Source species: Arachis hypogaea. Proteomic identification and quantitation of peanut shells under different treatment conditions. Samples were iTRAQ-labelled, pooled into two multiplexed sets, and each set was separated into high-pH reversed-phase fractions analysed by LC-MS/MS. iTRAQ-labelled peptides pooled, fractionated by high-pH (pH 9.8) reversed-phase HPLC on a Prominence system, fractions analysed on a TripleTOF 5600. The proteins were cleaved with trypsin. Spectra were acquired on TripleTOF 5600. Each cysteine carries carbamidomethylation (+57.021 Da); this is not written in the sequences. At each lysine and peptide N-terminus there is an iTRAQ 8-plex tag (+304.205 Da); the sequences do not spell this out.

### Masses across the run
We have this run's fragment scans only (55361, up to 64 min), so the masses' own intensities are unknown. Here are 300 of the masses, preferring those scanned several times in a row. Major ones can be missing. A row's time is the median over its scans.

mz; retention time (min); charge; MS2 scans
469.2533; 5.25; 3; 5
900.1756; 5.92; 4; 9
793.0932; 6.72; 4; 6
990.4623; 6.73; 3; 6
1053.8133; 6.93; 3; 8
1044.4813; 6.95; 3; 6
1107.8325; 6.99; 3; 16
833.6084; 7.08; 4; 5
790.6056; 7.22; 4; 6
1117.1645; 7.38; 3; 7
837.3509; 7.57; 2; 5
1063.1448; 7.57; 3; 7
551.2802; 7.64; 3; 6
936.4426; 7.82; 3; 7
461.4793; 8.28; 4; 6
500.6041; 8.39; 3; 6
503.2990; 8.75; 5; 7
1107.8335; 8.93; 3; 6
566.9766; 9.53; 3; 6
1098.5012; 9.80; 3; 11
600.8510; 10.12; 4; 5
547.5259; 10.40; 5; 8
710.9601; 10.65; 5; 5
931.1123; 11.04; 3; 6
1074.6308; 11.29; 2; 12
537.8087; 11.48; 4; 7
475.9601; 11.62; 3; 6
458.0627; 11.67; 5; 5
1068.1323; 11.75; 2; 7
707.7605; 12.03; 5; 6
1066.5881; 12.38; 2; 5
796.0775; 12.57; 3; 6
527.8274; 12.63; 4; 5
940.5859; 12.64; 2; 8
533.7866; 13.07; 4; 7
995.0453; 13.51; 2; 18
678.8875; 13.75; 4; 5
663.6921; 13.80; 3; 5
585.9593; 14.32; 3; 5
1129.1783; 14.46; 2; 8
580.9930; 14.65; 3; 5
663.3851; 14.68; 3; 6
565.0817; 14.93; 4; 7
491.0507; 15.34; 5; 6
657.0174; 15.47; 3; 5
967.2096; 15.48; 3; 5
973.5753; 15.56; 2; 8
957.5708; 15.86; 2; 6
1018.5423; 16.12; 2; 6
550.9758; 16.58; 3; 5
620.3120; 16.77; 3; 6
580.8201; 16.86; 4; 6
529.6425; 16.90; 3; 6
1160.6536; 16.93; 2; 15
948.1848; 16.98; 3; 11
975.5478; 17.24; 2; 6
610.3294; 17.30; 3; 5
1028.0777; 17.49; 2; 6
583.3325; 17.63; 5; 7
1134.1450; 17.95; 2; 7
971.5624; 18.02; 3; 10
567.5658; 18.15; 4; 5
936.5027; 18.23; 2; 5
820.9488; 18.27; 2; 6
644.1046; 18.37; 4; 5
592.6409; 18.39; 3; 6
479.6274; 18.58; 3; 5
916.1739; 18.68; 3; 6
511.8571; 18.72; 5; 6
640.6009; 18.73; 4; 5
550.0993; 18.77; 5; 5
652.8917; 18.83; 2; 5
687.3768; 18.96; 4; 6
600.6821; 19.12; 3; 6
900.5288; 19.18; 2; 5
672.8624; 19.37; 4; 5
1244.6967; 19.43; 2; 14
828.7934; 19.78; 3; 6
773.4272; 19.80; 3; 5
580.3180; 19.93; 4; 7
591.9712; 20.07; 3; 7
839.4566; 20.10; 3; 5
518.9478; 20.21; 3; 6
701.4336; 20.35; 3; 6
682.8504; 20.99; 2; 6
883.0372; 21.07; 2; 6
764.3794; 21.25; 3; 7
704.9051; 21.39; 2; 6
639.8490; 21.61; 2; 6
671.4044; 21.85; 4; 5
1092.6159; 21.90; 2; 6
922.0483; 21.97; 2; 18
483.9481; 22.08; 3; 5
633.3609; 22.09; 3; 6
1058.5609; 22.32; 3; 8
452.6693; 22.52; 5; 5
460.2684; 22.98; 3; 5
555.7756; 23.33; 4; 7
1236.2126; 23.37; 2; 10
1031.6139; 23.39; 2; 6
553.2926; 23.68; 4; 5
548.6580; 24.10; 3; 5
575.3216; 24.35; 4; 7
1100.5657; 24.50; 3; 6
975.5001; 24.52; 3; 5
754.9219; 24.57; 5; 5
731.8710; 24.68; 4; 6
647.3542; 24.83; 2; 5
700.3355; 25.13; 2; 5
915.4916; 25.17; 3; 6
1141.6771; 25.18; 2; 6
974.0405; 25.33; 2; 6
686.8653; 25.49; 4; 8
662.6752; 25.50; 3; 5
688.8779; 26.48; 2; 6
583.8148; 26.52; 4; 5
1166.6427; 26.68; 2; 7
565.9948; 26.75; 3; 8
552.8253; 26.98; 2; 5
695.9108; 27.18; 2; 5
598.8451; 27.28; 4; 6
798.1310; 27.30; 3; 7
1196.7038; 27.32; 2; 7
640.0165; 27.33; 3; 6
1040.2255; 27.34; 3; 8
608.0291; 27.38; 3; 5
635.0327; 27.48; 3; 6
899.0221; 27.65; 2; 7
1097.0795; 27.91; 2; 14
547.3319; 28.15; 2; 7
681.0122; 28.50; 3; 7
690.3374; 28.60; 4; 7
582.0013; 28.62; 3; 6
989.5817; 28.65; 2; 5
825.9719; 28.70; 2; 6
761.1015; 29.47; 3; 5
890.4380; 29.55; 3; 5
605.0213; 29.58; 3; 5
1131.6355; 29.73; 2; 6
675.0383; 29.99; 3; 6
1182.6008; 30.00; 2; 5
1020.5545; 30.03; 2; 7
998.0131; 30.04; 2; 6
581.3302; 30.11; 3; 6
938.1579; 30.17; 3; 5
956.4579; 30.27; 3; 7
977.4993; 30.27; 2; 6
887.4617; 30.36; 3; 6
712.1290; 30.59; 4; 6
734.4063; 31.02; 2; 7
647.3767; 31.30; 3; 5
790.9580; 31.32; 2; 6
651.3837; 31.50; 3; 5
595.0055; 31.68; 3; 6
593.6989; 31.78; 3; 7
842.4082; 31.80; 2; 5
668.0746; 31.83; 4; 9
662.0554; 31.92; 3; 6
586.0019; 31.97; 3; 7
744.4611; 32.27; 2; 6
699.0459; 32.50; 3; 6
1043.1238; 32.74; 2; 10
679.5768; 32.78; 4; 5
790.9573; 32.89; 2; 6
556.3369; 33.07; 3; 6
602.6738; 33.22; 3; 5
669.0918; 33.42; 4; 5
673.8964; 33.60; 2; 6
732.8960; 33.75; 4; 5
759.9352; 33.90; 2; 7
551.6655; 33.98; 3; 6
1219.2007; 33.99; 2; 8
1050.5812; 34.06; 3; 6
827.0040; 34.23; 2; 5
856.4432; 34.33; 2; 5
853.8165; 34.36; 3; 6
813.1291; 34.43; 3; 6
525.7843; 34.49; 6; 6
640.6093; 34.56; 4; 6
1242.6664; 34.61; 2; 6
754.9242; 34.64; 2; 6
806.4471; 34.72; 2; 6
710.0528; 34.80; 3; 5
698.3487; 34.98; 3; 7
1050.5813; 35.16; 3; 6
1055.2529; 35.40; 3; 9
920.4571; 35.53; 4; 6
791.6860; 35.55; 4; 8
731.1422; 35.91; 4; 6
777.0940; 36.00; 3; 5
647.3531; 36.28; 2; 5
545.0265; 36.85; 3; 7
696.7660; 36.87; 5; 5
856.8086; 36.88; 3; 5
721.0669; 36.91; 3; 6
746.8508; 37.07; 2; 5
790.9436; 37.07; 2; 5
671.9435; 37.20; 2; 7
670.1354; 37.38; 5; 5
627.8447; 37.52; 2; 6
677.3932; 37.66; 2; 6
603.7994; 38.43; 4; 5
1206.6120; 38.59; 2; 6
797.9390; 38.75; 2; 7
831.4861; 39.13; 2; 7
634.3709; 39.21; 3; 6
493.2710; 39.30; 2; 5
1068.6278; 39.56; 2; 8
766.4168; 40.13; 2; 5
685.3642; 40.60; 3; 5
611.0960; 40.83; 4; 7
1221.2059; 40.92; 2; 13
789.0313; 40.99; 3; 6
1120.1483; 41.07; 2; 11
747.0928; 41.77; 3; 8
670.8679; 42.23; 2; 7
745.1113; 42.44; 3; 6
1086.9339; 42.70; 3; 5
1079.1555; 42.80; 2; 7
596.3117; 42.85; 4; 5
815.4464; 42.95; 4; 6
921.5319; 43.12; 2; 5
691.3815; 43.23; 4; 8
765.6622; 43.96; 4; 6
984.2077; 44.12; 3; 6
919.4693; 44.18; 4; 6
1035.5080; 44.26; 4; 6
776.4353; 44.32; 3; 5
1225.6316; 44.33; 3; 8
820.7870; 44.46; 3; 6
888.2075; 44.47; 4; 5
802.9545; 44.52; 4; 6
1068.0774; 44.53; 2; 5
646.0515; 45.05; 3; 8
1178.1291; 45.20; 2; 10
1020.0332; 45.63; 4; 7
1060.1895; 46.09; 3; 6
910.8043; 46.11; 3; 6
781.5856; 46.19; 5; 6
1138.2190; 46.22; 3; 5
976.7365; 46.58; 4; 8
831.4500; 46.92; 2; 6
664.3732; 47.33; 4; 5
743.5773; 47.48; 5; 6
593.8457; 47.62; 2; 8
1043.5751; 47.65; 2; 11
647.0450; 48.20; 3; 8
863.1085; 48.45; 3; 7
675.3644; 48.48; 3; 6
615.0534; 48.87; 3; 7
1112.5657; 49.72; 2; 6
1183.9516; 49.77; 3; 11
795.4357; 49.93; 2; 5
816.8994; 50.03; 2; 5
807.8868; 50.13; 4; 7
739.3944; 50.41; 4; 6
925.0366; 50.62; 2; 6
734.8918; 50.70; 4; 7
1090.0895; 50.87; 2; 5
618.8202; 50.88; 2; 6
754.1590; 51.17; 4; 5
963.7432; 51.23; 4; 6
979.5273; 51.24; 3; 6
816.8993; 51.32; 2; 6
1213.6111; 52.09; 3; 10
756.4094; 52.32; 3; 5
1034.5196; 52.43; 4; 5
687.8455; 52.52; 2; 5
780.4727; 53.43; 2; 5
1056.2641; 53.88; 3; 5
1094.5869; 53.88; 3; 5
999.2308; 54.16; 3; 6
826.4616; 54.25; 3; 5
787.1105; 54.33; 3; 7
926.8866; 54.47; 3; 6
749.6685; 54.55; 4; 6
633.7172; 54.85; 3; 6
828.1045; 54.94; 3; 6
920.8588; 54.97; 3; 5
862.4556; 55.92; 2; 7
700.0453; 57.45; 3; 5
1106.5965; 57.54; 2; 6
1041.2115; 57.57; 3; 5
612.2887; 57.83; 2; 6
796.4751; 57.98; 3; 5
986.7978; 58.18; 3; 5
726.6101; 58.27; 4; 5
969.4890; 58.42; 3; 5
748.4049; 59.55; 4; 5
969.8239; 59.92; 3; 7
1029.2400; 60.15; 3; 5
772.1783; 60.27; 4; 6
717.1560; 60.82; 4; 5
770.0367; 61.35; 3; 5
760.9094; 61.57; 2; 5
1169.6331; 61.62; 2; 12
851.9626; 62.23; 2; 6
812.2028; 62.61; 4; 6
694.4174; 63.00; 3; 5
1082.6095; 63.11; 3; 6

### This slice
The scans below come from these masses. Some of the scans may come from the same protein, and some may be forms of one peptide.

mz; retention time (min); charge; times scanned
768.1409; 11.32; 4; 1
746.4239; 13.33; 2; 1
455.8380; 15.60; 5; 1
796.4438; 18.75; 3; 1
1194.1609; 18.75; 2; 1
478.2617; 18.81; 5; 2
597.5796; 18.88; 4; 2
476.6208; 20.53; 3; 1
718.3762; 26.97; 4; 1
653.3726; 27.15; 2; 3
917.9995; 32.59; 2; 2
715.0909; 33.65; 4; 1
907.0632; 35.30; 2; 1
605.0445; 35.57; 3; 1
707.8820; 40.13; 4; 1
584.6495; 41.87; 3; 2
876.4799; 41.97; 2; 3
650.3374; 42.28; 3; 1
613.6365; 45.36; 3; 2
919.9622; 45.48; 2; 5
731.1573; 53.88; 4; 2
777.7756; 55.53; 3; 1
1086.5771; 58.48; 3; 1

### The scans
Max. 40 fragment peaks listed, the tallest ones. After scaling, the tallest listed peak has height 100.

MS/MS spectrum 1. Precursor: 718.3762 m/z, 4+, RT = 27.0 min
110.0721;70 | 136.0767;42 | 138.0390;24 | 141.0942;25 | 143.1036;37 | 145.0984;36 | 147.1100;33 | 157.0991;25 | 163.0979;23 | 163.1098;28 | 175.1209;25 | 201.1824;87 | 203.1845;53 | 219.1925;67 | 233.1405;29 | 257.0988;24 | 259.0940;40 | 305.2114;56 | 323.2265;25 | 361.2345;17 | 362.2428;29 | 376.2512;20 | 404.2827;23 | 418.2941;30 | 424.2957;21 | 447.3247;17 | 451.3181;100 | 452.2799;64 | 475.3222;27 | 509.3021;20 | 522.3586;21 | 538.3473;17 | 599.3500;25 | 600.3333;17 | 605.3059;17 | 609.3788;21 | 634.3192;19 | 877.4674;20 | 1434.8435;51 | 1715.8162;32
Peak identities:
| m/z | ion |
|---|---|
| 451.3181 | y(1) +K |
| 522.3586 | y(2) +A |
| 877.4674 | y(13)(2+) |
| 452.2799 | b(1) +F |
| 599.3500 | b(2) +F |
| 1715.8162 | b(12) |
| 110.0721 | imm. H |
| 305.2114 | tag ion |
Best candidate: FFPSEFGNDVDRVHAVEPAK at M+1
Reliability: 0.45
Not ruled out: FFPSEFGN[Deamidated]DVDRVHAVEPAK (prob. 0.20)
Either deamidation, or the instrument picked a heavier isotope.
Source protein: NmrA-like domain-containing protein (Ahy_A08g037518, A0A445BR63), if the peptide is right

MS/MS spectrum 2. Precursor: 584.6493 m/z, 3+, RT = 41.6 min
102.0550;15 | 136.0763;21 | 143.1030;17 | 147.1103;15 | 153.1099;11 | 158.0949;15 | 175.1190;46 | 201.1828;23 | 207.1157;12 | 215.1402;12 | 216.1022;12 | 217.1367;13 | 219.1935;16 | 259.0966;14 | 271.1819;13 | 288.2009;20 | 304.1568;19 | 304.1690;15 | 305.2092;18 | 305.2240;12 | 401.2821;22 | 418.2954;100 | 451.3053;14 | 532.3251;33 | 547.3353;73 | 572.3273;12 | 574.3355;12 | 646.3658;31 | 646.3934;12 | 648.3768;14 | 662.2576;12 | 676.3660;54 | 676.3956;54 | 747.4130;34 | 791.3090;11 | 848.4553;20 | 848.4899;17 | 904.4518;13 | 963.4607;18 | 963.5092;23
Peak identities:
| m/z | ion |
|---|---|
| 175.1190 | y(1) +R |
| 288.2009 | y(2) +L |
| 401.2821 | y(3) +L |
| 532.3251 | y(4) +M |
| 646.3658 | y(5) +N |
| 747.4130 | y(6) +T |
| 848.4553 | y(7) +T |
| 418.2954 | b(1) +L |
| 547.3353 | b(2) +E |
| 676.3660 | b(3) +E |
| 158.0949 | y(1)-NH3 |
| 648.3768 | a(3) |
| 102.0550 | imm. E |
| 305.2092 | tag ion |
Best candidate: LEELDTTNMLLR
Reliability: 0.99
Source protein: ATP-dependent Clp protease proteolytic subunit (Ahy_A04g018417, A0A445DDN5)

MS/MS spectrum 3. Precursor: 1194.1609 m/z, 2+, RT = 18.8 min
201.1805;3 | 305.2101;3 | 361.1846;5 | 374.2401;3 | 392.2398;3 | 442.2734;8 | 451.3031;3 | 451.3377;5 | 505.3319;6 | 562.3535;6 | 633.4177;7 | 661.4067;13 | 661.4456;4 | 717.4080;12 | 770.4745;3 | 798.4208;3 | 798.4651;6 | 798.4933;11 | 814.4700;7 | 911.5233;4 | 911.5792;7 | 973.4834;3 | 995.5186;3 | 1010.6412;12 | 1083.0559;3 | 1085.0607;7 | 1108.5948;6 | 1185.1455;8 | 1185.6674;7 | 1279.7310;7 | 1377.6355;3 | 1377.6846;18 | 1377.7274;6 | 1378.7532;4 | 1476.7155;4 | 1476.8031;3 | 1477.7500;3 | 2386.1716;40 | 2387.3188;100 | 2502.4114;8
Peak identities:
| m/z | ion |
|---|---|
| 717.4080 | y(3) +HEK |
| 995.5186 | y(5) +YD |
| 1108.5948 | y(6) +L |
| 1377.6846 | y(9) +PGD |
| 392.2398 | b(1) +S |
| 505.3319 | b(2) +L |
| 562.3535 | b(3) +G |
| 661.4067 | b(4) +V |
| 798.4651 | b(5) +H |
| 911.5792 | b(6) +I |
| 1010.6412 | b(7) +V |
| 1279.7310 | b(10) +PGD |
| 1185.1455 | parent-H2O(2+) |
| 1185.6674 | parent-NH3(2+) |
| 2387.3188 | parent |
| 305.2101 | tag ion |
Best candidate: SLGVHIVPGDLYDHEK
Reliability: 0.99
Source protein: NmrA-like domain-containing protein (Ahy_A08g037518, A0A445BR63)

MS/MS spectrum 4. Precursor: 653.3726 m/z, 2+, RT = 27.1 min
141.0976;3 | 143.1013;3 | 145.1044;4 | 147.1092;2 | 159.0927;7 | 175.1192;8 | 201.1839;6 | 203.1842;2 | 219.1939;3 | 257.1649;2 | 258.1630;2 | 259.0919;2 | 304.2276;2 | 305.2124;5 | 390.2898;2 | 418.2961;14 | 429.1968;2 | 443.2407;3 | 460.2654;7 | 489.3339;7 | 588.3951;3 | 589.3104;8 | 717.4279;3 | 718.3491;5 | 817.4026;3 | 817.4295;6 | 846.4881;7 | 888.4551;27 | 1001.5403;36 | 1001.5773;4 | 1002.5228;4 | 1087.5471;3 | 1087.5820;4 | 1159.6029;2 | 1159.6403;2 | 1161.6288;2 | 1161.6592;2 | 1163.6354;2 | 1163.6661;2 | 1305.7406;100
Peak identities:
| m/z | ion |
|---|---|
| 175.1192 | y(1) +R |
| 460.2654 | y(3) +WV |
| 589.3104 | y(4) +E |
| 718.3491 | y(5) +E |
| 817.4295 | y(6) +V |
| 888.4551 | y(7) +A |
| 418.2961 | b(1) +I |
| 489.3339 | b(2) +A |
| 588.3951 | b(3) +V |
| 846.4881 | b(5) +EE |
| 257.1649 | y(2)-NH3 |
| 443.2407 | y(3)-NH3 |
| 1305.7406 | parent |
| 429.1968 | int(AVEE) |
| 159.0927 | imm. W |
| 305.2124 | tag ion |
Best candidate: IAVEEWVR
Reliability: 0.99
Source protein: SCP domain-containing protein (Ahy_B01g052515, A0A445APP9)

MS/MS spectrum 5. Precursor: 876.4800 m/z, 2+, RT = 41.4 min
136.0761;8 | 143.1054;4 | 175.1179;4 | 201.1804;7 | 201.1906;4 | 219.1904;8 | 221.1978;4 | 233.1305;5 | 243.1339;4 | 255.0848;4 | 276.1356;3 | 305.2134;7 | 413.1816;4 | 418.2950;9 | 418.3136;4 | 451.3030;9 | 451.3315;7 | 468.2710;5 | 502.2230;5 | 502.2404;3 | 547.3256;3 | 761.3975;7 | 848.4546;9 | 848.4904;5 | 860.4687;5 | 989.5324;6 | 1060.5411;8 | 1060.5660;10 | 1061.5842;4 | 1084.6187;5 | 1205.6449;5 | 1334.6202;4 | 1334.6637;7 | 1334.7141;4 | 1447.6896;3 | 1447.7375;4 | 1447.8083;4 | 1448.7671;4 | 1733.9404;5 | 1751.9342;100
Same neutral mass as scan 2, in a different charge state and at about the same time. Shared peaks include that scan's b(1), y(1) and y(7).
Peak identities:
| m/z | ion |
|---|---|
| 175.1179 | y(1) +R |
| 848.4546 | y(7) |
| 1334.6637 | y(11) |
| 418.2950 | b(1) +L |
| 1447.7375 | b(10)-NH3 |
| 305.2134 | tag ion |
Best candidate: LEELDTTNMLLR
Reliability: 0.90
Source protein: ATP-dependent Clp protease proteolytic subunit (Ahy_A04g018417, A0A445DDN5)

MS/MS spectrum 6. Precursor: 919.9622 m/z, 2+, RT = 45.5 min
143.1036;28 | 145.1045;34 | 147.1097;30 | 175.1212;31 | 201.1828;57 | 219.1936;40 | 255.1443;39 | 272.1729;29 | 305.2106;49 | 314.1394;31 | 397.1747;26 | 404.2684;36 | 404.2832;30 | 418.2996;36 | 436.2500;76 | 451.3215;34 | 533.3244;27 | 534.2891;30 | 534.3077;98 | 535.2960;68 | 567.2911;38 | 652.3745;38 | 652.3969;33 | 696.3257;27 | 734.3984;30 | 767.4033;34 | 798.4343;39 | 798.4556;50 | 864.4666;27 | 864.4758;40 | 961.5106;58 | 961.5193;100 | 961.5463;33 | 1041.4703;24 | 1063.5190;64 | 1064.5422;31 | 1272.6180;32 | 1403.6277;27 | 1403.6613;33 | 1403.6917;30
Peak identities:
| m/z | ion |
|---|---|
| 175.1212 | y(1) +R |
| 272.1729 | y(2) +P |
| 798.4556 | y(7) |
| 1272.6180 | y(11) |
| 1403.6613 | y(12) +M |
| 436.2500 | b(1) +M |
| 567.2911 | b(2) +M |
| 696.3257 | b(3) +E |
| 1041.4703 | b(6) +VMD |
| 255.1443 | y(2)-NH3 |
| 652.3745 | y(6)-NH3 |
| 305.2106 | tag ion |
Best candidate: MMEVMDENLGLPR
Reliability: 0.99
Source protein: aminocyclopropanecarboxylate oxidase (Ahy_A07g033775, A0A445CAG0)

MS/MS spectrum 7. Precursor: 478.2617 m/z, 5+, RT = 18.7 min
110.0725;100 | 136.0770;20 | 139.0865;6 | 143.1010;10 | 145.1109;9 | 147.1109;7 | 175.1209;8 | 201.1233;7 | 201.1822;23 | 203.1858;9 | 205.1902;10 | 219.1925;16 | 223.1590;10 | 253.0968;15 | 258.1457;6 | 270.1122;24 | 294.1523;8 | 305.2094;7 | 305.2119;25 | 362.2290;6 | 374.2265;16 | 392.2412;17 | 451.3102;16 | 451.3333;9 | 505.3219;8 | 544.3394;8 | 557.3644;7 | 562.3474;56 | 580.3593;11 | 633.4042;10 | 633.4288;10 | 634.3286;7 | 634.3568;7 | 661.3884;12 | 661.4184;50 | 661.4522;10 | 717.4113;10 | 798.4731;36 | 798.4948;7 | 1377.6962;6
The same neutral mass as scan 3, in a different charge state and at about the same time. The peaks in common include scan 3's b(1), b(2), b(3), b(4), b(5), y(3) and y(9).
Peak identities:
| m/z | ion |
|---|---|
| 451.3102 | y(1) +K |
| 580.3593 | y(2) +E |
| 717.4113 | y(3) +H |
| 1377.6962 | y(9) |
| 392.2412 | b(1) +S |
| 505.3219 | b(2) +L |
| 562.3474 | b(3) +G |
| 661.4184 | b(4) +V |
| 798.4731 | b(5) +H |
| 544.3394 | b(3)-H2O |
| 294.1523 | int(GVH) |
| 110.0725 | imm. H |
| 136.0770 | imm. Y |
| 305.2119 | tag ion |
Best candidate: SLGVHIVPGDLYDHEK
Reliability: 0.99
Source protein: NmrA-like domain-containing protein (Ahy_A08g037518, A0A445BR63)

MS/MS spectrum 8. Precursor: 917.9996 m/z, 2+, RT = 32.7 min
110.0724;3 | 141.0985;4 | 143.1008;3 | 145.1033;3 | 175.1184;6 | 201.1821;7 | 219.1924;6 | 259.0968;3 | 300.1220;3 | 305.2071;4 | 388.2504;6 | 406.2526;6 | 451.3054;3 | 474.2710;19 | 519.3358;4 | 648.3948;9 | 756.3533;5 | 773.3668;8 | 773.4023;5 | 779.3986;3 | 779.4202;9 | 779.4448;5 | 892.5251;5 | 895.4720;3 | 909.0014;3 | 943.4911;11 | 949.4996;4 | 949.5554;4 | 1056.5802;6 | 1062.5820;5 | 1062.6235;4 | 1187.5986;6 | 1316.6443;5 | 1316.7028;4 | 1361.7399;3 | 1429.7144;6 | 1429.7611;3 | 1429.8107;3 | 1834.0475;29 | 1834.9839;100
Peak identities:
| m/z | ion |
|---|---|
| 175.1184 | y(1) +R |
| 474.2710 | y(4) +AVE |
| 773.3668 | y(7) +PSD |
| 943.4911 | y(9) +GL |
| 1056.5802 | y(10) +I |
| 1187.5986 | y(11) +M |
| 1316.6443 | y(12) +E |
| 1429.7144 | y(13) +L |
| 406.2526 | b(1) +T |
| 519.3358 | b(2) +L |
| 648.3948 | b(3) +E |
| 779.4202 | b(4) +M |
| 892.5251 | b(5) +I |
| 1062.6235 | b(7) +GL |
| 1361.7399 | b(10) +PSD |
| 756.3533 | y(7)-NH3 |
| 909.0014 | parent-H2O(2+) |
| 1834.9839 | parent |
Best candidate: TLEMIGLPSDAVER
Reliability: 0.99
Source protein: Retinol dehydrogenase (Ahy_B10g103886, A0A444X4C2)

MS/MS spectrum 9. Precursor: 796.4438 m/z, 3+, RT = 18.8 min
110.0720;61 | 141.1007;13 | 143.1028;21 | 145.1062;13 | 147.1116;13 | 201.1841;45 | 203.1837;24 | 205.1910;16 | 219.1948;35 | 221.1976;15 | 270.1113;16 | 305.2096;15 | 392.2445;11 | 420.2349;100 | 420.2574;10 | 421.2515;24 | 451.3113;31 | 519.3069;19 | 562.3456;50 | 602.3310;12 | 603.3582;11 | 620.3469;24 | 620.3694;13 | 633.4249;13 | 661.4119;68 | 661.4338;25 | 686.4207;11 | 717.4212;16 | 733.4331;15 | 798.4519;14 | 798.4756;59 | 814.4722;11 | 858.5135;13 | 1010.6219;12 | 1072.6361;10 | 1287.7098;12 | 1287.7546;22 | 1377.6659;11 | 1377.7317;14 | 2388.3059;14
The same neutral mass as scan 3, at another charge and at about the same time. The peaks in common include scan 3's b(1), b(3), b(4), b(5), b(7), y(3) and y(9).
Peak identities:
| m/z | ion |
|---|---|
| 451.3113 | y(1) +K |
| 717.4212 | y(3) +HE |
| 1377.6659 | y(9) |
| 392.2445 | b(1) +S |
| 562.3456 | b(3) +LG |
| 661.4119 | b(4) +V |
| 798.4756 | b(5) +H |
| 1010.6219 | b(7) +IV |
| 110.0720 | imm. H |
| 305.2096 | tag ion |
Best candidate: SLGVHIVPGDLYDHEK
Reliability: 0.90
Source protein: NmrA-like domain-containing protein (Ahy_A08g037518, A0A445BR63)

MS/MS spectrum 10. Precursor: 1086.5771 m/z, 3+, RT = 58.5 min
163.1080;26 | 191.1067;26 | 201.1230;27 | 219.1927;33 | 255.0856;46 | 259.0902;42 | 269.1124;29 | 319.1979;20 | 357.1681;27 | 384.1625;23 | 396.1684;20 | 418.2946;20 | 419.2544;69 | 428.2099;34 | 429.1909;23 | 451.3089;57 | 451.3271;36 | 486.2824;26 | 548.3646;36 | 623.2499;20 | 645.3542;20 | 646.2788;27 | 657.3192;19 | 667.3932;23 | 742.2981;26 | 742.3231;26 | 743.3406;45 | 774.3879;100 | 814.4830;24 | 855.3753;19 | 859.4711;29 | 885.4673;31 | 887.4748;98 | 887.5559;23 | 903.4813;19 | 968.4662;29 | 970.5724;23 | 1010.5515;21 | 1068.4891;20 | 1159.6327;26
Peak identities:
| m/z | ion |
|---|---|
| 451.3271 | y(1) +K |
| 548.3646 | y(2) +P |
| 887.4748 | y(5) +SDH |
| 645.3542 | y(9)(2+) |
Best candidate: FQEQIYCLPPFLQSMALSDHPK
Reliability: 0.40
Not ruled out: DCKNCGQVPSLGQLPSLQHLEIR (prob. 0.15)
The fragments do not clearly separate these candidates.
Source protein: Ubiquitin-like protease family profile domain-containing protein (Ahy_B09g095573, A0A444XEW4), if the peptide is right

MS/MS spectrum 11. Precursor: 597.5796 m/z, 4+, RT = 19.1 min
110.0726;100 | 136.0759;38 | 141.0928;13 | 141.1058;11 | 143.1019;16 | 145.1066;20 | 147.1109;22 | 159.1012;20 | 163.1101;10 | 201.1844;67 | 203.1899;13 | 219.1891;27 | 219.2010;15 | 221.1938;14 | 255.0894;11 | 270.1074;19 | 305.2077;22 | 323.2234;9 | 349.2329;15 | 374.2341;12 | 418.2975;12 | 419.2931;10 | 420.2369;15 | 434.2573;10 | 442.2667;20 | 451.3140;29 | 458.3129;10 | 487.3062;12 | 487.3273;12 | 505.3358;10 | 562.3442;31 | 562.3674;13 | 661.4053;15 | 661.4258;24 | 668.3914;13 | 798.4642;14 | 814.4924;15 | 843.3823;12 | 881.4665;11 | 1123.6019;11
Same neutral mass as scan 7, at another charge and at about the same time. The peaks in common include scan 7's b(3), b(4), b(5) and y(1).
Peak identities:
| m/z | ion |
|---|---|
| 451.3140 | y(1) +K |
| 505.3358 | b(2) +SL |
| 562.3442 | b(3) +G |
| 661.4258 | b(4) +V |
| 798.4642 | b(5) +H |
| 487.3273 | b(2)-H2O |
| 270.1074 | int(PGD) |
| 110.0726 | imm. H |
| 136.0759 | imm. Y |
| 305.2077 | tag ion |
Best candidate: SLGVHIVPGDLYDHEK
Reliability: 0.90
Source protein: NmrA-like domain-containing protein (Ahy_A08g037518, A0A445BR63)

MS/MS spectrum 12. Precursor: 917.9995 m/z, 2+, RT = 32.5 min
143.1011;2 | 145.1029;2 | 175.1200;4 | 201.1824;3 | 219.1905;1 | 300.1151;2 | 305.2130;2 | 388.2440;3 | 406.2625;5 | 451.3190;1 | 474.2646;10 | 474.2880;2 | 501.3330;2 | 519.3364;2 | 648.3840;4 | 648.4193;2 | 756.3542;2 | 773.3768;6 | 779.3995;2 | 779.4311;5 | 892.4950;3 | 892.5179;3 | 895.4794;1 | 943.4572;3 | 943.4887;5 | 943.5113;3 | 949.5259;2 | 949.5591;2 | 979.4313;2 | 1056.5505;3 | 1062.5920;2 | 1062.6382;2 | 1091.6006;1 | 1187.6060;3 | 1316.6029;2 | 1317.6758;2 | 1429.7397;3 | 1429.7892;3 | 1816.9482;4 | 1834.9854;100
Same precursor as scan 8 and at about the same time. Shared peaks include scan 8's b(5), b(7), y(1), y(4), y(7), y(9), y(11) and y(13).
Peak identities:
| m/z | ion |
|---|---|
| 175.1200 | y(1) +R |
| 474.2646 | y(4) +AVE |
| 773.3768 | y(7) +PSD |
| 943.4887 | y(9) +GL |
| 1056.5505 | y(10) +I |
| 1187.6060 | y(11) +M |
| 1429.7397 | y(13) +LE |
| 406.2625 | b(1) +T |
| 519.3364 | b(2) +L |
| 648.3840 | b(3) +E |
| 779.4311 | b(4) +M |
| 892.5179 | b(5) +I |
| 949.5259 | b(6) +G |
| 1062.6382 | b(7) +L |
| 756.3542 | y(7)-NH3 |
| 501.3330 | b(2)-H2O |
| 1834.9854 | parent |
| 305.2130 | tag ion |
Best candidate: TLEMIGLPSDAVER
Reliability: 0.99
Source protein: Retinol dehydrogenase (Ahy_B10g103886, A0A444X4C2)

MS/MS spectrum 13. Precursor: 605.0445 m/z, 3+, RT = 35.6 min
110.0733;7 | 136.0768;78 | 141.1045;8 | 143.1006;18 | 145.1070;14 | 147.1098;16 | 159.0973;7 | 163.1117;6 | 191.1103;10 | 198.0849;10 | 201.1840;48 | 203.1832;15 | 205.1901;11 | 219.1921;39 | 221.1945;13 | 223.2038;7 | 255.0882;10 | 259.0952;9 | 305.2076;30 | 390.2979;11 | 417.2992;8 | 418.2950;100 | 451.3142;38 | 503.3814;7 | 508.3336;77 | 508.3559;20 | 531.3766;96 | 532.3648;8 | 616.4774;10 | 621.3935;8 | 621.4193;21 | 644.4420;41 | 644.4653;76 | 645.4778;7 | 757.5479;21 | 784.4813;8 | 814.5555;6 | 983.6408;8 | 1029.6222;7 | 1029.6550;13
Peak identities:
| m/z | ion |
|---|---|
| 451.3142 | y(1) +K |
| 508.3336 | y(2) +G |
| 621.4193 | y(3) +I |
| 784.4813 | y(4) +Y |
| 418.2950 | b(1) +I |
| 531.3766 | b(2) +L |
| 644.4653 | b(3) +I |
| 757.5479 | b(4) +I |
| 814.5555 | b(5) +G |
| 1029.6550 | b(8) +GTG |
| 390.2979 | a(1) |
| 503.3814 | a(2) |
| 136.0768 | imm. Y |
Best candidate: ILIIGGTGYIGK
Reliability: 0.99
Source protein: NmrA-like domain-containing protein (Ahy_A08g037518, A0A445BR63)

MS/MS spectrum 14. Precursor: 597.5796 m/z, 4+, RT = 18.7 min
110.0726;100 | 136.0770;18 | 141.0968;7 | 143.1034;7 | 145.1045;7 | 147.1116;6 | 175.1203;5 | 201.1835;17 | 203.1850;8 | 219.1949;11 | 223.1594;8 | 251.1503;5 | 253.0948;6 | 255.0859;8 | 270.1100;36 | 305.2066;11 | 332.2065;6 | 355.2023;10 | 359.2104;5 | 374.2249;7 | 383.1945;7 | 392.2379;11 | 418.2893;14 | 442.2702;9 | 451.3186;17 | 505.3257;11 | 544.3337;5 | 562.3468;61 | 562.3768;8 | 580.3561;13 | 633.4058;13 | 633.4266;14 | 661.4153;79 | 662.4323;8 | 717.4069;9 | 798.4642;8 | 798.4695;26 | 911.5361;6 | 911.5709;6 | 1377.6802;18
Same precursor as scan 11 and at about the same time. Shared peaks include scan 11's b(2), b(3), b(4), b(5) and y(1).
Peak identities:
| m/z | ion |
|---|---|
| 451.3186 | y(1) +K |
| 580.3561 | y(2) +E |
| 717.4069 | y(3) +H |
| 359.2104 | y(3)(2+) |
| 1377.6802 | y(9) |
| 392.2379 | b(1) +S |
| 505.3257 | b(2) +L |
| 562.3468 | b(3) +G |
| 661.4153 | b(4) +V |
| 798.4695 | b(5) +H |
| 911.5709 | b(6) +I |
| 544.3337 | b(3)-H2O |
| 251.1503 | int(HI) |
| 110.0726 | imm. H |
| 136.0770 | imm. Y |
Best candidate: SLGVHIVPGDLYDHEK
Reliability: 0.99
Source protein: NmrA-like domain-containing protein (Ahy_A08g037518, A0A445BR63)

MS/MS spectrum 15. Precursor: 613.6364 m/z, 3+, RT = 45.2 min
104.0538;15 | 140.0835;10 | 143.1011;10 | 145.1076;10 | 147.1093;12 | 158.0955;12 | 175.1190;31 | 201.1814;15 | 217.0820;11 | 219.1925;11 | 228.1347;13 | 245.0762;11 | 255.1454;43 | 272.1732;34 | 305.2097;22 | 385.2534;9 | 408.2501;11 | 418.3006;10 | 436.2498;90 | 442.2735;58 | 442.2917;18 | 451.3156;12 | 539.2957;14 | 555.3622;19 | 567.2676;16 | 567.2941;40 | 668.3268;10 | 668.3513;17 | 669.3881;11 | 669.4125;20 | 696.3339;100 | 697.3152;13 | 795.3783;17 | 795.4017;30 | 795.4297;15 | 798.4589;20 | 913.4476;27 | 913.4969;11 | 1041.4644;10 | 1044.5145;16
Same neutral mass as scan 6, at another charge and at about the same time. Recurring here: scan 6's b(1), b(2), b(3), b(6), y(1), y(2) and y(7).
Peak identities:
| m/z | ion |
|---|---|
| 175.1190 | y(1) +R |
| 272.1732 | y(2) +P |
| 385.2534 | y(3) +L |
| 442.2735 | y(4) +G |
| 555.3622 | y(5) +L |
| 669.4125 | y(6) +N |
| 798.4589 | y(7) +E |
| 1044.5145 | y(9) +MD |
| 436.2498 | b(1) +M |
| 567.2941 | b(2) +M |
| 696.3339 | b(3) +E |
| 795.4017 | b(4) +V |
| 1041.4644 | b(6) +MD |
| 158.0955 | y(1)-NH3 |
| 255.1454 | y(2)-NH3 |
| 408.2501 | a(1) |
| 539.2957 | a(2) |
| 668.3513 | a(3) |
| 217.0820 | int(DE-CO) |
| 228.1347 | int(NL) |
| 245.0762 | int(DE) |
| 104.0538 | imm. M |
Best candidate: MMEVMDENLGLPR
Reliability: 0.99
Source protein: aminocyclopropanecarboxylate oxidase (Ahy_A07g033775, A0A445CAG0)

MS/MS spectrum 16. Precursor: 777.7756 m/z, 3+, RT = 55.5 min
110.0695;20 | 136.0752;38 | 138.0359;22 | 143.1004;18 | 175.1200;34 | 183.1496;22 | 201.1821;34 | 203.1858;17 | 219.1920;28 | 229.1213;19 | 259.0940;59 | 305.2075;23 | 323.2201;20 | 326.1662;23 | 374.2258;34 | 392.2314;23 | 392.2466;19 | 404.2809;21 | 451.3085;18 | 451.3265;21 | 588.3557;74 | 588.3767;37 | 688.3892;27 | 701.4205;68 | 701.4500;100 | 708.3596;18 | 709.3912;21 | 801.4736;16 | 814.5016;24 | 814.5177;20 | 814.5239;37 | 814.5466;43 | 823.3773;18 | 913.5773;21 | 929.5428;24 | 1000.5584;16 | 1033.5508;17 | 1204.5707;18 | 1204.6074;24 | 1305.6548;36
Peak identities:
| m/z | ion |
|---|---|
| 175.1200 | y(1) +R |
| 708.3596 | y(6) |
| 1033.5508 | y(9) +PLD |
| 1204.6074 | y(12) +GGG |
| 1305.6548 | y(13) +T |
| 392.2466 | b(1) +S |
| 588.3557 | b(3) +PV |
| 701.4500 | b(4) +I |
| 814.5239 | b(5) +L |
Best candidate: SPVILVLTGGGPLDVSFAER
Reliability: 0.90
Source protein: Fibronectin type III-like domain-containing protein (Ahy_Scaffold1g107458, A0A444WVU0)

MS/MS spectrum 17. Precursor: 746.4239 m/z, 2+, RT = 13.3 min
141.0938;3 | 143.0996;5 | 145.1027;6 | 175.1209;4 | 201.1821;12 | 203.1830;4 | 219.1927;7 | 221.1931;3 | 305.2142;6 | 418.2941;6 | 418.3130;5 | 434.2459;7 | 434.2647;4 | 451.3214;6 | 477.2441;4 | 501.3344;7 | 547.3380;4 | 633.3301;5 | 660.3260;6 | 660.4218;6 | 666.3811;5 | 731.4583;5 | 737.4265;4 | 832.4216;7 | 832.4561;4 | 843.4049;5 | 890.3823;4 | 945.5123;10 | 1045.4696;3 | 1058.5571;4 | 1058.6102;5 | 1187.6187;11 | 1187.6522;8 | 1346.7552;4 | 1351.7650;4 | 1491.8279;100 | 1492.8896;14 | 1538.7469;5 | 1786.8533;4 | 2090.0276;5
Peak identities:
| m/z | ion |
|---|---|
| 175.1209 | y(1) +R |
| 477.2441 | y(4) +SQS |
| 633.3301 | y(6) +GV |
| 832.4216 | y(8) +AQ |
| 945.5123 | y(9) +L |
| 1058.6102 | y(10) +L |
| 547.3380 | b(2) +EL |
| 660.4218 | b(3) +L |
| 731.4583 | b(4) +A |
| 737.4265 | parent-H2O(2+) |
| 305.2142 | tag ion |
Best candidate: ELLAQGVSQSR
Reliability: 0.99
Source protein: Eukaryotic translation initiation factor 3 subunit C (Ahy_B05g078642, A0A444Z7Q6)

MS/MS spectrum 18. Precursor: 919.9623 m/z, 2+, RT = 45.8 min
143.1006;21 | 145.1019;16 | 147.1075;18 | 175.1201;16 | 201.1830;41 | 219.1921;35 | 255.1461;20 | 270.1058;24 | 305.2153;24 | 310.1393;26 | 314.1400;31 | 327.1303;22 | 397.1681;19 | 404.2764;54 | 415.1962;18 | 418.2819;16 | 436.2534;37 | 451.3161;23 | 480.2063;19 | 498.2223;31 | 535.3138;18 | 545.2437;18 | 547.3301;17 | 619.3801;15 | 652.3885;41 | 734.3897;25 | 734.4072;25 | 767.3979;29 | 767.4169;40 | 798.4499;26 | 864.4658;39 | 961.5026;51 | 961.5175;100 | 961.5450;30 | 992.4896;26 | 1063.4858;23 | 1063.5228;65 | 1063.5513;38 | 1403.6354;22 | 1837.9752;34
Same precursor as scan 6 and at about the same time. Shared peaks include scan 6's b(1), y(1) and y(7).
Peak identities:
| m/z | ion |
|---|---|
| 175.1201 | y(1) +R |
| 798.4499 | y(7) |
| 436.2534 | b(1) +M |
| 255.1461 | y(2)-NH3 |
| 652.3885 | y(6)-NH3 |
| 305.2153 | tag ion |
Best candidate: MMEVMDENLGLPR
Reliability: 0.90
Source protein: aminocyclopropanecarboxylate oxidase (Ahy_A07g033775, A0A445CAG0)

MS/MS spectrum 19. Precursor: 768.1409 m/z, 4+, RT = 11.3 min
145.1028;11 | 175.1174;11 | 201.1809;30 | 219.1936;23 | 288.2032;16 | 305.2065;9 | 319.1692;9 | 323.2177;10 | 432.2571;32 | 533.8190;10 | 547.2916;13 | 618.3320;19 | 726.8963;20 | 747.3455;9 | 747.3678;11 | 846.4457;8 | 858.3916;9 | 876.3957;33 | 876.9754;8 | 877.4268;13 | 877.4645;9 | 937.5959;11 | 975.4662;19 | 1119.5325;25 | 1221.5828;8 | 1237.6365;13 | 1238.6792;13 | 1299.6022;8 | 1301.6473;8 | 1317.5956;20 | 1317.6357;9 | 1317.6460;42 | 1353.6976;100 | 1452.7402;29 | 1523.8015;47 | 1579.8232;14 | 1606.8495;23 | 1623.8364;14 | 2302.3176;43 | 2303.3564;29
Peak identities:
| m/z | ion |
|---|---|
| 175.1174 | y(1) +R |
| 319.1692 | y(3) +GS |
| 432.2571 | y(4) +L |
| 547.2916 | y(5) +D |
| 618.3320 | y(6) +A |
| 747.3678 | y(7) +E |
| 876.3957 | y(8) +E |
| 975.4662 | y(9) +V |
| 1119.5325 | y(11) +GS |
| 1317.6357 | y(13) +PT |
| 937.5959 | b(3) +KAE |
| 533.8190 | b(4)(2+) +E |
| 1238.6792 | b(6) +GD |
| 1353.6976 | b(7) +D |
| 726.8963 | b(8)(2+) +V |
| 1523.8015 | b(9) +A |
| 876.9754 | b(11)(2+) +TQ |
| 858.3916 | y(8)-H2O |
| 1299.6022 | y(13)-H2O |
| 1606.8495 | b(10)-H2O |
Best candidate: KAEEGDDVATQPTGSVEEADLGSR
Reliability: 0.99
Source protein: CAF-1 p60 homolog (Ahy_B03g063662, A0A444ZXQ7)

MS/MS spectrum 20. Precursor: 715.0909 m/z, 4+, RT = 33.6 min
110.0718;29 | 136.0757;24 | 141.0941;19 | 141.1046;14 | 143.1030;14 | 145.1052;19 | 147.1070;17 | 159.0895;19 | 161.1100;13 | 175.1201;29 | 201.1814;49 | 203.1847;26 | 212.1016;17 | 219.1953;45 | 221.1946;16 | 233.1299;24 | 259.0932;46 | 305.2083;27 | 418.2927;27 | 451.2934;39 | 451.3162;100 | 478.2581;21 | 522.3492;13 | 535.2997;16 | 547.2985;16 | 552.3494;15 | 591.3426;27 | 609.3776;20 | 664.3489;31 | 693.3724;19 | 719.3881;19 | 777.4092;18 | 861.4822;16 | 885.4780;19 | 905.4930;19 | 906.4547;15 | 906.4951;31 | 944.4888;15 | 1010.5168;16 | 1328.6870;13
Peak identities: none made
Best candidate: no reliable match

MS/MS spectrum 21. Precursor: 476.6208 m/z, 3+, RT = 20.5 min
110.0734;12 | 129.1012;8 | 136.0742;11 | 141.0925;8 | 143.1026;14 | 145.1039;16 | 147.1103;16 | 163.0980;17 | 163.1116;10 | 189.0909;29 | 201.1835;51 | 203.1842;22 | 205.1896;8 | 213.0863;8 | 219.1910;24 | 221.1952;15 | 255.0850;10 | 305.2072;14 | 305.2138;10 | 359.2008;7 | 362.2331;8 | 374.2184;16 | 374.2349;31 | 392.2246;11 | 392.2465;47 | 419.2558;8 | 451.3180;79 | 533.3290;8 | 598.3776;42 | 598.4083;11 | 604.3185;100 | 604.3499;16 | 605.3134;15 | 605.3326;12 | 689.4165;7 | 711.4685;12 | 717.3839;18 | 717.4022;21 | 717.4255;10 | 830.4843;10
Peak identities:
| m/z | ion |
|---|---|
| 451.3180 | y(1) +K |
| 598.3776 | y(2) +F |
| 711.4685 | y(3) +L |
| 392.2465 | b(1) +S |
| 604.3185 | b(3) +PD |
| 717.4022 | b(4) +I |
| 830.4843 | b(5) +L |
| 305.2072 | tag ion |
Best candidate: SPDILFK
Reliability: 0.85
Source protein: CRAL-TRIO domain-containing protein (Ahy_B03g067310, A0A445A6E5)

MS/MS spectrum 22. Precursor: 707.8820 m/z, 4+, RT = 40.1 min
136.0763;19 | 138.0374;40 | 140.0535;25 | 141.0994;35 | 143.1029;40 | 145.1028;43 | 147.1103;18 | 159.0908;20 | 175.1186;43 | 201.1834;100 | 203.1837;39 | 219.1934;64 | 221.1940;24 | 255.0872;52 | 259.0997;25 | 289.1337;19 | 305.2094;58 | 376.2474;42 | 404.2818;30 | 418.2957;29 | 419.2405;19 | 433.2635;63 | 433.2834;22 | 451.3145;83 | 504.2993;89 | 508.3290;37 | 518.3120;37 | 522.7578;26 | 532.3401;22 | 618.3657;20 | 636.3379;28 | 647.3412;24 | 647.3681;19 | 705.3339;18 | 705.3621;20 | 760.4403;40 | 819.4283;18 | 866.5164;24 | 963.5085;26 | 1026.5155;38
Peak identities:
| m/z | ion |
|---|---|
| 175.1186 | y(1) +R |
| 419.2405 | y(3) +LM |
| 518.3120 | y(4) +V |
| 760.4403 | y(6) +LE |
| 433.2635 | b(1) +Q |
| 504.2993 | b(2) +A |
| 289.1337 | y(2)-NH3 |
| 1026.5155 | b(13)-NH3(2+) |
| 305.2094 | tag ion |
Best candidate: QALSDKQEQETAMLEVLMR
Reliability: 0.90
Source protein: TBC1 domain family member 9B (Ahy_B09g099491, A0A444XU18)

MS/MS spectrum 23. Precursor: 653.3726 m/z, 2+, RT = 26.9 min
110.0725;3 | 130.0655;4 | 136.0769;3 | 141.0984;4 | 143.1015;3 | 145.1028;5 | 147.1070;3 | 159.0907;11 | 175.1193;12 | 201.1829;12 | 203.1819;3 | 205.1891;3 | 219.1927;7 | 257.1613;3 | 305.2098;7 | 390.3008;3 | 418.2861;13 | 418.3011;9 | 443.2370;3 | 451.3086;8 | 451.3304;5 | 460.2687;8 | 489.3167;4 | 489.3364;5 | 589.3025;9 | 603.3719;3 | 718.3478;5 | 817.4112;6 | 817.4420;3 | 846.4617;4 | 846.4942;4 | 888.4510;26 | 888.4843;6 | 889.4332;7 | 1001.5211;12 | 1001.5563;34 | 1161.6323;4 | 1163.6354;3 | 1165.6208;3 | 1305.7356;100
Same precursor as scan 4 and at about the same time. Recurring here: scan 4's b(2), b(5), y(1), y(3), y(4), y(5), y(6) and y(7).
Peak identities:
| m/z | ion |
|---|---|
| 175.1193 | y(1) +R |
| 460.2687 | y(3) +WV |
| 589.3025 | y(4) +E |
| 718.3478 | y(5) +E |
| 817.4112 | y(6) +V |
| 888.4510 | y(7) +A |
| 418.3011 | b(1) +I |
| 489.3364 | b(2) +A |
| 846.4942 | b(5) +VEE |
| 257.1613 | y(2)-NH3 |
| 443.2370 | y(3)-NH3 |
| 390.3008 | a(1) |
| 159.0907 | imm. W |
Best candidate: IAVEEWVR
Reliability: 0.99
Source protein: SCP domain-containing protein (Ahy_B01g052515, A0A445APP9)

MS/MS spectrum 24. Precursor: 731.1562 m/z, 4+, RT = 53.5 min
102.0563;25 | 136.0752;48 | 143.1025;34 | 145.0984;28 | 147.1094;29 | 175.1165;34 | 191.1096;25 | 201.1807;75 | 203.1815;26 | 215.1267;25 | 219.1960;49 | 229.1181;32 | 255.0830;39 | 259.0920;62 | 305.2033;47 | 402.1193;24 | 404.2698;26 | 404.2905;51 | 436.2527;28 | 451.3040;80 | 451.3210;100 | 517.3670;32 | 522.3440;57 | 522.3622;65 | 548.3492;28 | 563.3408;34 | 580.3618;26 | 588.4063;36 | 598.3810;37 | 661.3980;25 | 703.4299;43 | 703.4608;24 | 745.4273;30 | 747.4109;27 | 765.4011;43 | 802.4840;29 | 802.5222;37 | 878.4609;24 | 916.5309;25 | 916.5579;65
Peak identities:
| m/z | ion |
|---|---|
| 451.3210 | y(1) +K |
| 522.3622 | y(2) +A |
| 517.3670 | b(2) +VI |
| 588.4063 | b(3) +A |
| 703.4299 | b(4) +D |
| 802.4840 | b(5) +V |
| 916.5309 | b(6) +N |
| 102.0563 | imm. E |
Best candidate: VIADVNINVESAEIDTEGLIAK
Reliability: 0.90
Source protein: ACT domain-containing protein ACR (DS421_19g671000, A0A6B9VCD4)

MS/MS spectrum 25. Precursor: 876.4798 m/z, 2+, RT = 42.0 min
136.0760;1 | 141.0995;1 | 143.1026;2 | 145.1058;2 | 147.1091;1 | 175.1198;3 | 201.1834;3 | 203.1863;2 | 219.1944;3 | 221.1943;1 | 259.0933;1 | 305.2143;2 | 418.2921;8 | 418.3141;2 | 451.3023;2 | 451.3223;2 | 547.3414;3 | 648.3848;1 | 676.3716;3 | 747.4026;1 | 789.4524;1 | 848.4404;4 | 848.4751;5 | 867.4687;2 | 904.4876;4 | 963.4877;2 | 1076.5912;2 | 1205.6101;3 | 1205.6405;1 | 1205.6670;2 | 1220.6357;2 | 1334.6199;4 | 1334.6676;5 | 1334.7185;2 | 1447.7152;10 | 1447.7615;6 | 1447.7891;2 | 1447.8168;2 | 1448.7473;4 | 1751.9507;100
Same precursor as scan 5. Shared peaks include that scan's b(1), y(1) and y(11).
Peak identities:
| m/z | ion |
|---|---|
| 175.1198 | y(1) +R |
| 848.4751 | y(7) |
| 963.4877 | y(8) +D |
| 1076.5912 | y(9) +L |
| 1205.6101 | y(10) +E |
| 1334.6676 | y(11) +E |
| 418.2921 | b(1) +L |
| 547.3414 | b(2) +E |
| 676.3716 | b(3) +E |
| 789.4524 | b(4) +L |
| 904.4876 | b(5) +D |
| 1220.6357 | b(8) +TTN |
| 1447.7152 | b(10)-NH3 |
| 648.3848 | a(3) |
| 867.4687 | parent-H2O(2+) |
| 1751.9507 | parent |
| 305.2143 | tag ion |
Best candidate: LEELDTTNMLLR
Reliability: 0.99
Source protein: ATP-dependent Clp protease proteolytic subunit (Ahy_A04g018417, A0A445DDN5)

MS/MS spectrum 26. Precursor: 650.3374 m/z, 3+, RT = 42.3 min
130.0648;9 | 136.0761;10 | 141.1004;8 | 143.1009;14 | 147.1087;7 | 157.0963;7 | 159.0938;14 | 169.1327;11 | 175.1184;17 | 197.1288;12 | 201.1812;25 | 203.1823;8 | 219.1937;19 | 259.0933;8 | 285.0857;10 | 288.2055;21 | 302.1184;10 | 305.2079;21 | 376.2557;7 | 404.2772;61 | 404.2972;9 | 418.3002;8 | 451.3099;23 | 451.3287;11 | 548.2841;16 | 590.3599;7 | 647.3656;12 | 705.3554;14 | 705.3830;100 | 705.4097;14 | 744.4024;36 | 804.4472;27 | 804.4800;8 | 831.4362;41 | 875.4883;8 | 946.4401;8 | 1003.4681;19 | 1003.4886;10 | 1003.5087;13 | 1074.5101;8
Peak identities:
| m/z | ion |
|---|---|
| 175.1184 | y(1) +R |
| 288.2055 | y(2) +L |
| 548.2841 | y(4) +ME |
| 744.4024 | y(6) +PV |
| 831.4362 | y(7) +S |
| 1003.4886 | y(9) +GD |
| 1074.5101 | y(10) +A |
| 404.2772 | b(1) +V |
| 590.3599 | b(2) +W |
| 705.3830 | b(3) +D |
| 804.4472 | b(4) +V |
| 875.4883 | b(5) +A |
| 169.1327 | int(PV-CO) |
| 197.1288 | int(PV) |
| 159.0938 | imm. W |
Best candidate: VWDVAAGDSPVMELR
Reliability: 0.99
Source protein: U3 small nucleolar RNA-associated protein 15 C-terminal domain-containing protein (Ahy_A02g005123, A0A445E629)

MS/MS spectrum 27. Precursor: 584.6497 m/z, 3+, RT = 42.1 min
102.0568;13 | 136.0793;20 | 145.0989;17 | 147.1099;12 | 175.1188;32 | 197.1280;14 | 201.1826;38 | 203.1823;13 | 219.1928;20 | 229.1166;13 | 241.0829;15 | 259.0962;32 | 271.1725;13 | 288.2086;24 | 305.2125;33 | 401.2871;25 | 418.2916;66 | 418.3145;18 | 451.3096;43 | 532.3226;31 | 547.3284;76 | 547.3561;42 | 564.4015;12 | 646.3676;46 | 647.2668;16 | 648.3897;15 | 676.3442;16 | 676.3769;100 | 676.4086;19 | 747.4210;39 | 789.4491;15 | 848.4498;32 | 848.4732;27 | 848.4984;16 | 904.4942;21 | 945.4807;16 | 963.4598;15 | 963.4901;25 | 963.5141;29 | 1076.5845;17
The same precursor as scan 2 and at about the same time. Shared peaks include that scan's b(3), y(1), y(2), y(3), y(4), y(5), y(6) and y(7).
Peak identities:
| m/z | ion |
|---|---|
| 175.1188 | y(1) +R |
| 288.2086 | y(2) +L |
| 401.2871 | y(3) +L |
| 532.3226 | y(4) +M |
| 646.3676 | y(5) +N |
| 747.4210 | y(6) +T |
| 848.4732 | y(7) +T |
| 963.4901 | y(8) +D |
| 1076.5845 | y(9) +L |
| 418.2916 | b(1) +L |
| 547.3284 | b(2) +E |
| 676.3769 | b(3) +E |
| 904.4942 | b(5) +LD |
| 271.1725 | y(2)-NH3 |
| 945.4807 | y(8)-H2O |
| 648.3897 | a(3) |
| 229.1166 | int(LD) |
| 305.2125 | tag ion |
Best candidate: LEELDTTNMLLR
Reliability: 0.99
Source protein: ATP-dependent Clp protease proteolytic subunit (Ahy_A04g018417, A0A445DDN5)

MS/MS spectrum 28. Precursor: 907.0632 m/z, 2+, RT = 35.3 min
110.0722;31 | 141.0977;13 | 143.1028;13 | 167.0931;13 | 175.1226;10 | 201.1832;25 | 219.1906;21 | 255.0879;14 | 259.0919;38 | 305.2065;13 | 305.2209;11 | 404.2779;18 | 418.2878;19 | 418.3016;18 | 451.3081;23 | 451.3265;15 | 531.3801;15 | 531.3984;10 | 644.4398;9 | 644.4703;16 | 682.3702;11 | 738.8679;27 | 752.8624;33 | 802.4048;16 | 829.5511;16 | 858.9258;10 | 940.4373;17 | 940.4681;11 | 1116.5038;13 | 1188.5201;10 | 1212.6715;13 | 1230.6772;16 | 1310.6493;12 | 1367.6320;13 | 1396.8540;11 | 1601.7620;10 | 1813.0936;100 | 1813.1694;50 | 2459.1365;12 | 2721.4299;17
The same neutral mass as scan 13, at another charge and at about the same time. The peaks in common include that scan's b(1), b(2) and b(3).
Peak identities:
| m/z | ion |
|---|---|
| 451.3265 | y(1) +K |
| 418.3016 | b(1) +I |
| 531.3801 | b(2) +L |
| 644.4703 | b(3) +I |
Best candidate: ILIIGGTGYIGK
Reliability: 0.85
Source protein: NmrA-like domain-containing protein (Ahy_A08g037518, A0A445BR63)

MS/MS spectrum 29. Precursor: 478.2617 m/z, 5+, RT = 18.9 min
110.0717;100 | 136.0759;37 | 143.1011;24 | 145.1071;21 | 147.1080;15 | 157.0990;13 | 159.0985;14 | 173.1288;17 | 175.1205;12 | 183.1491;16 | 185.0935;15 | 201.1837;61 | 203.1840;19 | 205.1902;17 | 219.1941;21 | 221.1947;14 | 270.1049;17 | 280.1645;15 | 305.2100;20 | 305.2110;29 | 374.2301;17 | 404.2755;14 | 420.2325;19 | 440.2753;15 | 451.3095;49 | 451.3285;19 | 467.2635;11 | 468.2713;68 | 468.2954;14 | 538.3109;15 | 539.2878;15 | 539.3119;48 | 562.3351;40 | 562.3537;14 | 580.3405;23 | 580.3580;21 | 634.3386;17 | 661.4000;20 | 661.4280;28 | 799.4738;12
The same precursor as scan 7 and at about the same time. The peaks in common include scan 7's b(3), b(4), y(1) and y(2).
Peak identities:
| m/z | ion |
|---|---|
| 451.3095 | y(1) +K |
| 580.3580 | y(2) +E |
| 562.3537 | b(3) +SLG |
| 661.4280 | b(4) +V |
| 110.0717 | imm. H |
| 136.0759 | imm. Y |
| 305.2110 | tag ion |
Best candidate: SLGVHIVPGDLYDHEK
Reliability: 0.90
Source protein: NmrA-like domain-containing protein (Ahy_A08g037518, A0A445BR63)

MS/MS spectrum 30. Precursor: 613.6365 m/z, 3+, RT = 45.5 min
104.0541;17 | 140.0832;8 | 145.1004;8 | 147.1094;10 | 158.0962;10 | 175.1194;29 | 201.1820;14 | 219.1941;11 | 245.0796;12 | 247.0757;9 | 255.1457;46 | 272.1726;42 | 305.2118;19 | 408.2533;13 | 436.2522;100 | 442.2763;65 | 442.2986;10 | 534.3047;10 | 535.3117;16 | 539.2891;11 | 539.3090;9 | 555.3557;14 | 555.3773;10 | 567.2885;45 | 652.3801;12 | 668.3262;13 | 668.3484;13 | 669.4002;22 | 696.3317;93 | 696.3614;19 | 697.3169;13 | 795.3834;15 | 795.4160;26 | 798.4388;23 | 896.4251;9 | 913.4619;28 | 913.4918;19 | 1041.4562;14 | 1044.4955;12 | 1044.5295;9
Same precursor as scan 15 and at about the same time. Shared peaks include that scan's b(4), b(6), y(1), y(2), y(4), y(5), y(6) and y(9).
Peak identities:
| m/z | ion |
|---|---|
| 175.1194 | y(1) +R |
| 272.1726 | y(2) +P |
| 442.2763 | y(4) +GL |
| 555.3557 | y(5) +L |
| 669.4002 | y(6) +N |
| 798.4388 | y(7) +E |
| 913.4619 | y(8) +D |
| 1044.5295 | y(9) +M |
| 436.2522 | b(1) +M |
| 567.2885 | b(2) +M |
| 696.3317 | b(3) +E |
| 795.4160 | b(4) +V |
| 1041.4562 | b(6) +MD |
| 255.1457 | y(2)-NH3 |
| 652.3801 | y(6)-NH3 |
| 896.4251 | y(8)-NH3 |
| 408.2533 | a(1) |
| 539.2891 | a(2) |
| 668.3484 | a(3) |
| 247.0757 | int(MD) |
| 104.0541 | imm. M |
| 305.2118 | tag ion |
Best candidate: MMEVMDENLGLPR
Reliability: 0.99
Source protein: aminocyclopropanecarboxylate oxidase (Ahy_A07g033775, A0A445CAG0)

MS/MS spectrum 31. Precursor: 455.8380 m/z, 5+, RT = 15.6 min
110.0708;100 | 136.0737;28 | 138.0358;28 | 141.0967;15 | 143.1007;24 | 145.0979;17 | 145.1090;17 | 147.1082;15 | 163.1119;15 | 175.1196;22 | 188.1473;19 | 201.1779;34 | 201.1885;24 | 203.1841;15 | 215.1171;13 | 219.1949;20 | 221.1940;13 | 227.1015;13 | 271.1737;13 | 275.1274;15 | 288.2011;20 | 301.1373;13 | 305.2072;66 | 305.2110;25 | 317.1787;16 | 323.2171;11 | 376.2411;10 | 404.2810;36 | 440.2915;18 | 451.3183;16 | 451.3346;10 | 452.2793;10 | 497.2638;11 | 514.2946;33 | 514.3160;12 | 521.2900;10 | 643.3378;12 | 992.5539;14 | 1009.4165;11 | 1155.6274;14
Peak identities:
| m/z | ion |
|---|---|
| 175.1196 | y(1) +R |
| 288.2011 | y(2) +I |
| 514.2946 | y(4) +PE |
| 992.5539 | y(8) |
| 1155.6274 | y(9) +Y |
| 404.2810 | b(1) +V |
| 271.1737 | y(2)-NH3 |
| 497.2638 | y(4)-NH3 |
| 317.1787 | y(5)-H2O(2+) |
| 110.0708 | imm. H |
| 136.0737 | imm. Y |
| 305.2110 | tag ion |
Best candidate: VVDMPHHYVEIHPEIR
Reliability: 0.90
Source protein: Uncharacterized protein (Ahy_A04g018817, A0A445DEM9)

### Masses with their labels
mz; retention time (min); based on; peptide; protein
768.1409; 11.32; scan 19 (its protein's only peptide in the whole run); KAEEGDDVATQPTGSVEEADLGSR; CAF-1 p60 homolog (A0A444ZXQ7) (rests on one peptide)
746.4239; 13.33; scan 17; ELLAQGVSQSR; Eukaryotic translation initiation factor 3 subunit C (A0A444Z7Q6)
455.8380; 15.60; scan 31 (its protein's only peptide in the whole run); VVDMPHHYVEIHPEIR; Uncharacterized protein (A0A445DEM9) (rests on one peptide)
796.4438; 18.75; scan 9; SLGVHIVPGDLYDHEK; NmrA-like domain-containing protein (A0A445BR63)
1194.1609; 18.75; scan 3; SLGVHIVPGDLYDHEK; NmrA-like domain-containing protein (A0A445BR63)
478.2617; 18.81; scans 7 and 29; SLGVHIVPGDLYDHEK; NmrA-like domain-containing protein (A0A445BR63)
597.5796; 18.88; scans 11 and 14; SLGVHIVPGDLYDHEK; NmrA-like domain-containing protein (A0A445BR63)
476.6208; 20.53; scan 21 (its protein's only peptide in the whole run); SPDILFK; CRAL-TRIO domain-containing protein (A0A445A6E5) (rests on one peptide)
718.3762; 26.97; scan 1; FFPSEFGNDVDRVHAVEPAK at M+1 (only a guess); NmrA-like domain-containing protein (A0A445BR63), if the peptide is right
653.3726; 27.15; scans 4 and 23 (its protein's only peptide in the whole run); IAVEEWVR; SCP domain-containing protein (A0A445APP9) (rests on one peptide)
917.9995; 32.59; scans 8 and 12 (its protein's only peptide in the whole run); TLEMIGLPSDAVER; Retinol dehydrogenase (A0A444X4C2) (rests on one peptide)
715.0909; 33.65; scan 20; no label; -
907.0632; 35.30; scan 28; ILIIGGTGYIGK; NmrA-like domain-containing protein (A0A445BR63)
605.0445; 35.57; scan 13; ILIIGGTGYIGK; NmrA-like domain-containing protein (A0A445BR63)
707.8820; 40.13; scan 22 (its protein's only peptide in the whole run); QALSDKQEQETAMLEVLMR; TBC1 domain family member 9B (A0A444XU18) (rests on one peptide)
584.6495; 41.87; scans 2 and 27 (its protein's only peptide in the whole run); LEELDTTNMLLR; ATP-dependent Clp protease proteolytic subunit (A0A445DDN5) (rests on one peptide)
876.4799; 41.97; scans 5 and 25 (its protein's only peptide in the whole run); LEELDTTNMLLR; ATP-dependent Clp protease proteolytic subunit (A0A445DDN5) (rests on one peptide)
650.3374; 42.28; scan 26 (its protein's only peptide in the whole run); VWDVAAGDSPVMELR; U3 small nucleolar RNA-associated protein 15 C-terminal domain-containing protein (A0A445E629) (rests on one peptide)
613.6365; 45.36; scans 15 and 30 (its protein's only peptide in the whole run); MMEVMDENLGLPR; aminocyclopropanecarboxylate oxidase (A0A445CAG0) (rests on one peptide)
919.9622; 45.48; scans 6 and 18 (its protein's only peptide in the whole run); MMEVMDENLGLPR; aminocyclopropanecarboxylate oxidase (A0A445CAG0) (rests on one peptide)
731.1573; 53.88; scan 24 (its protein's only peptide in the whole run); VIADVNINVESAEIDTEGLIAK; ACT domain-containing protein ACR (A0A6B9VCD4) (rests on one peptide)
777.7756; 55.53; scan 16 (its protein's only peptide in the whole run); SPVILVLTGGGPLDVSFAER; Fibronectin type III-like domain-containing protein (A0A444WVU0) (rests on one peptide)
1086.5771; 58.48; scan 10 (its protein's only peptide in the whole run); FQEQIYCLPPFLQSMALSDHPK (only a guess); Ubiquitin-like protease family profile domain-containing protein (A0A444XEW4), if the peptide is right (rests on one peptide)

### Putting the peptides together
- Scans 3, 7, 9, 11, 13, 14, 28 and 29: 2 peptides of NmrA-like domain-containing protein (Ahy_A08g037518, A0A445BR63). These scans cover residues 8-19 and 55-70 of its 311 residues. Scan 1 may belong here too.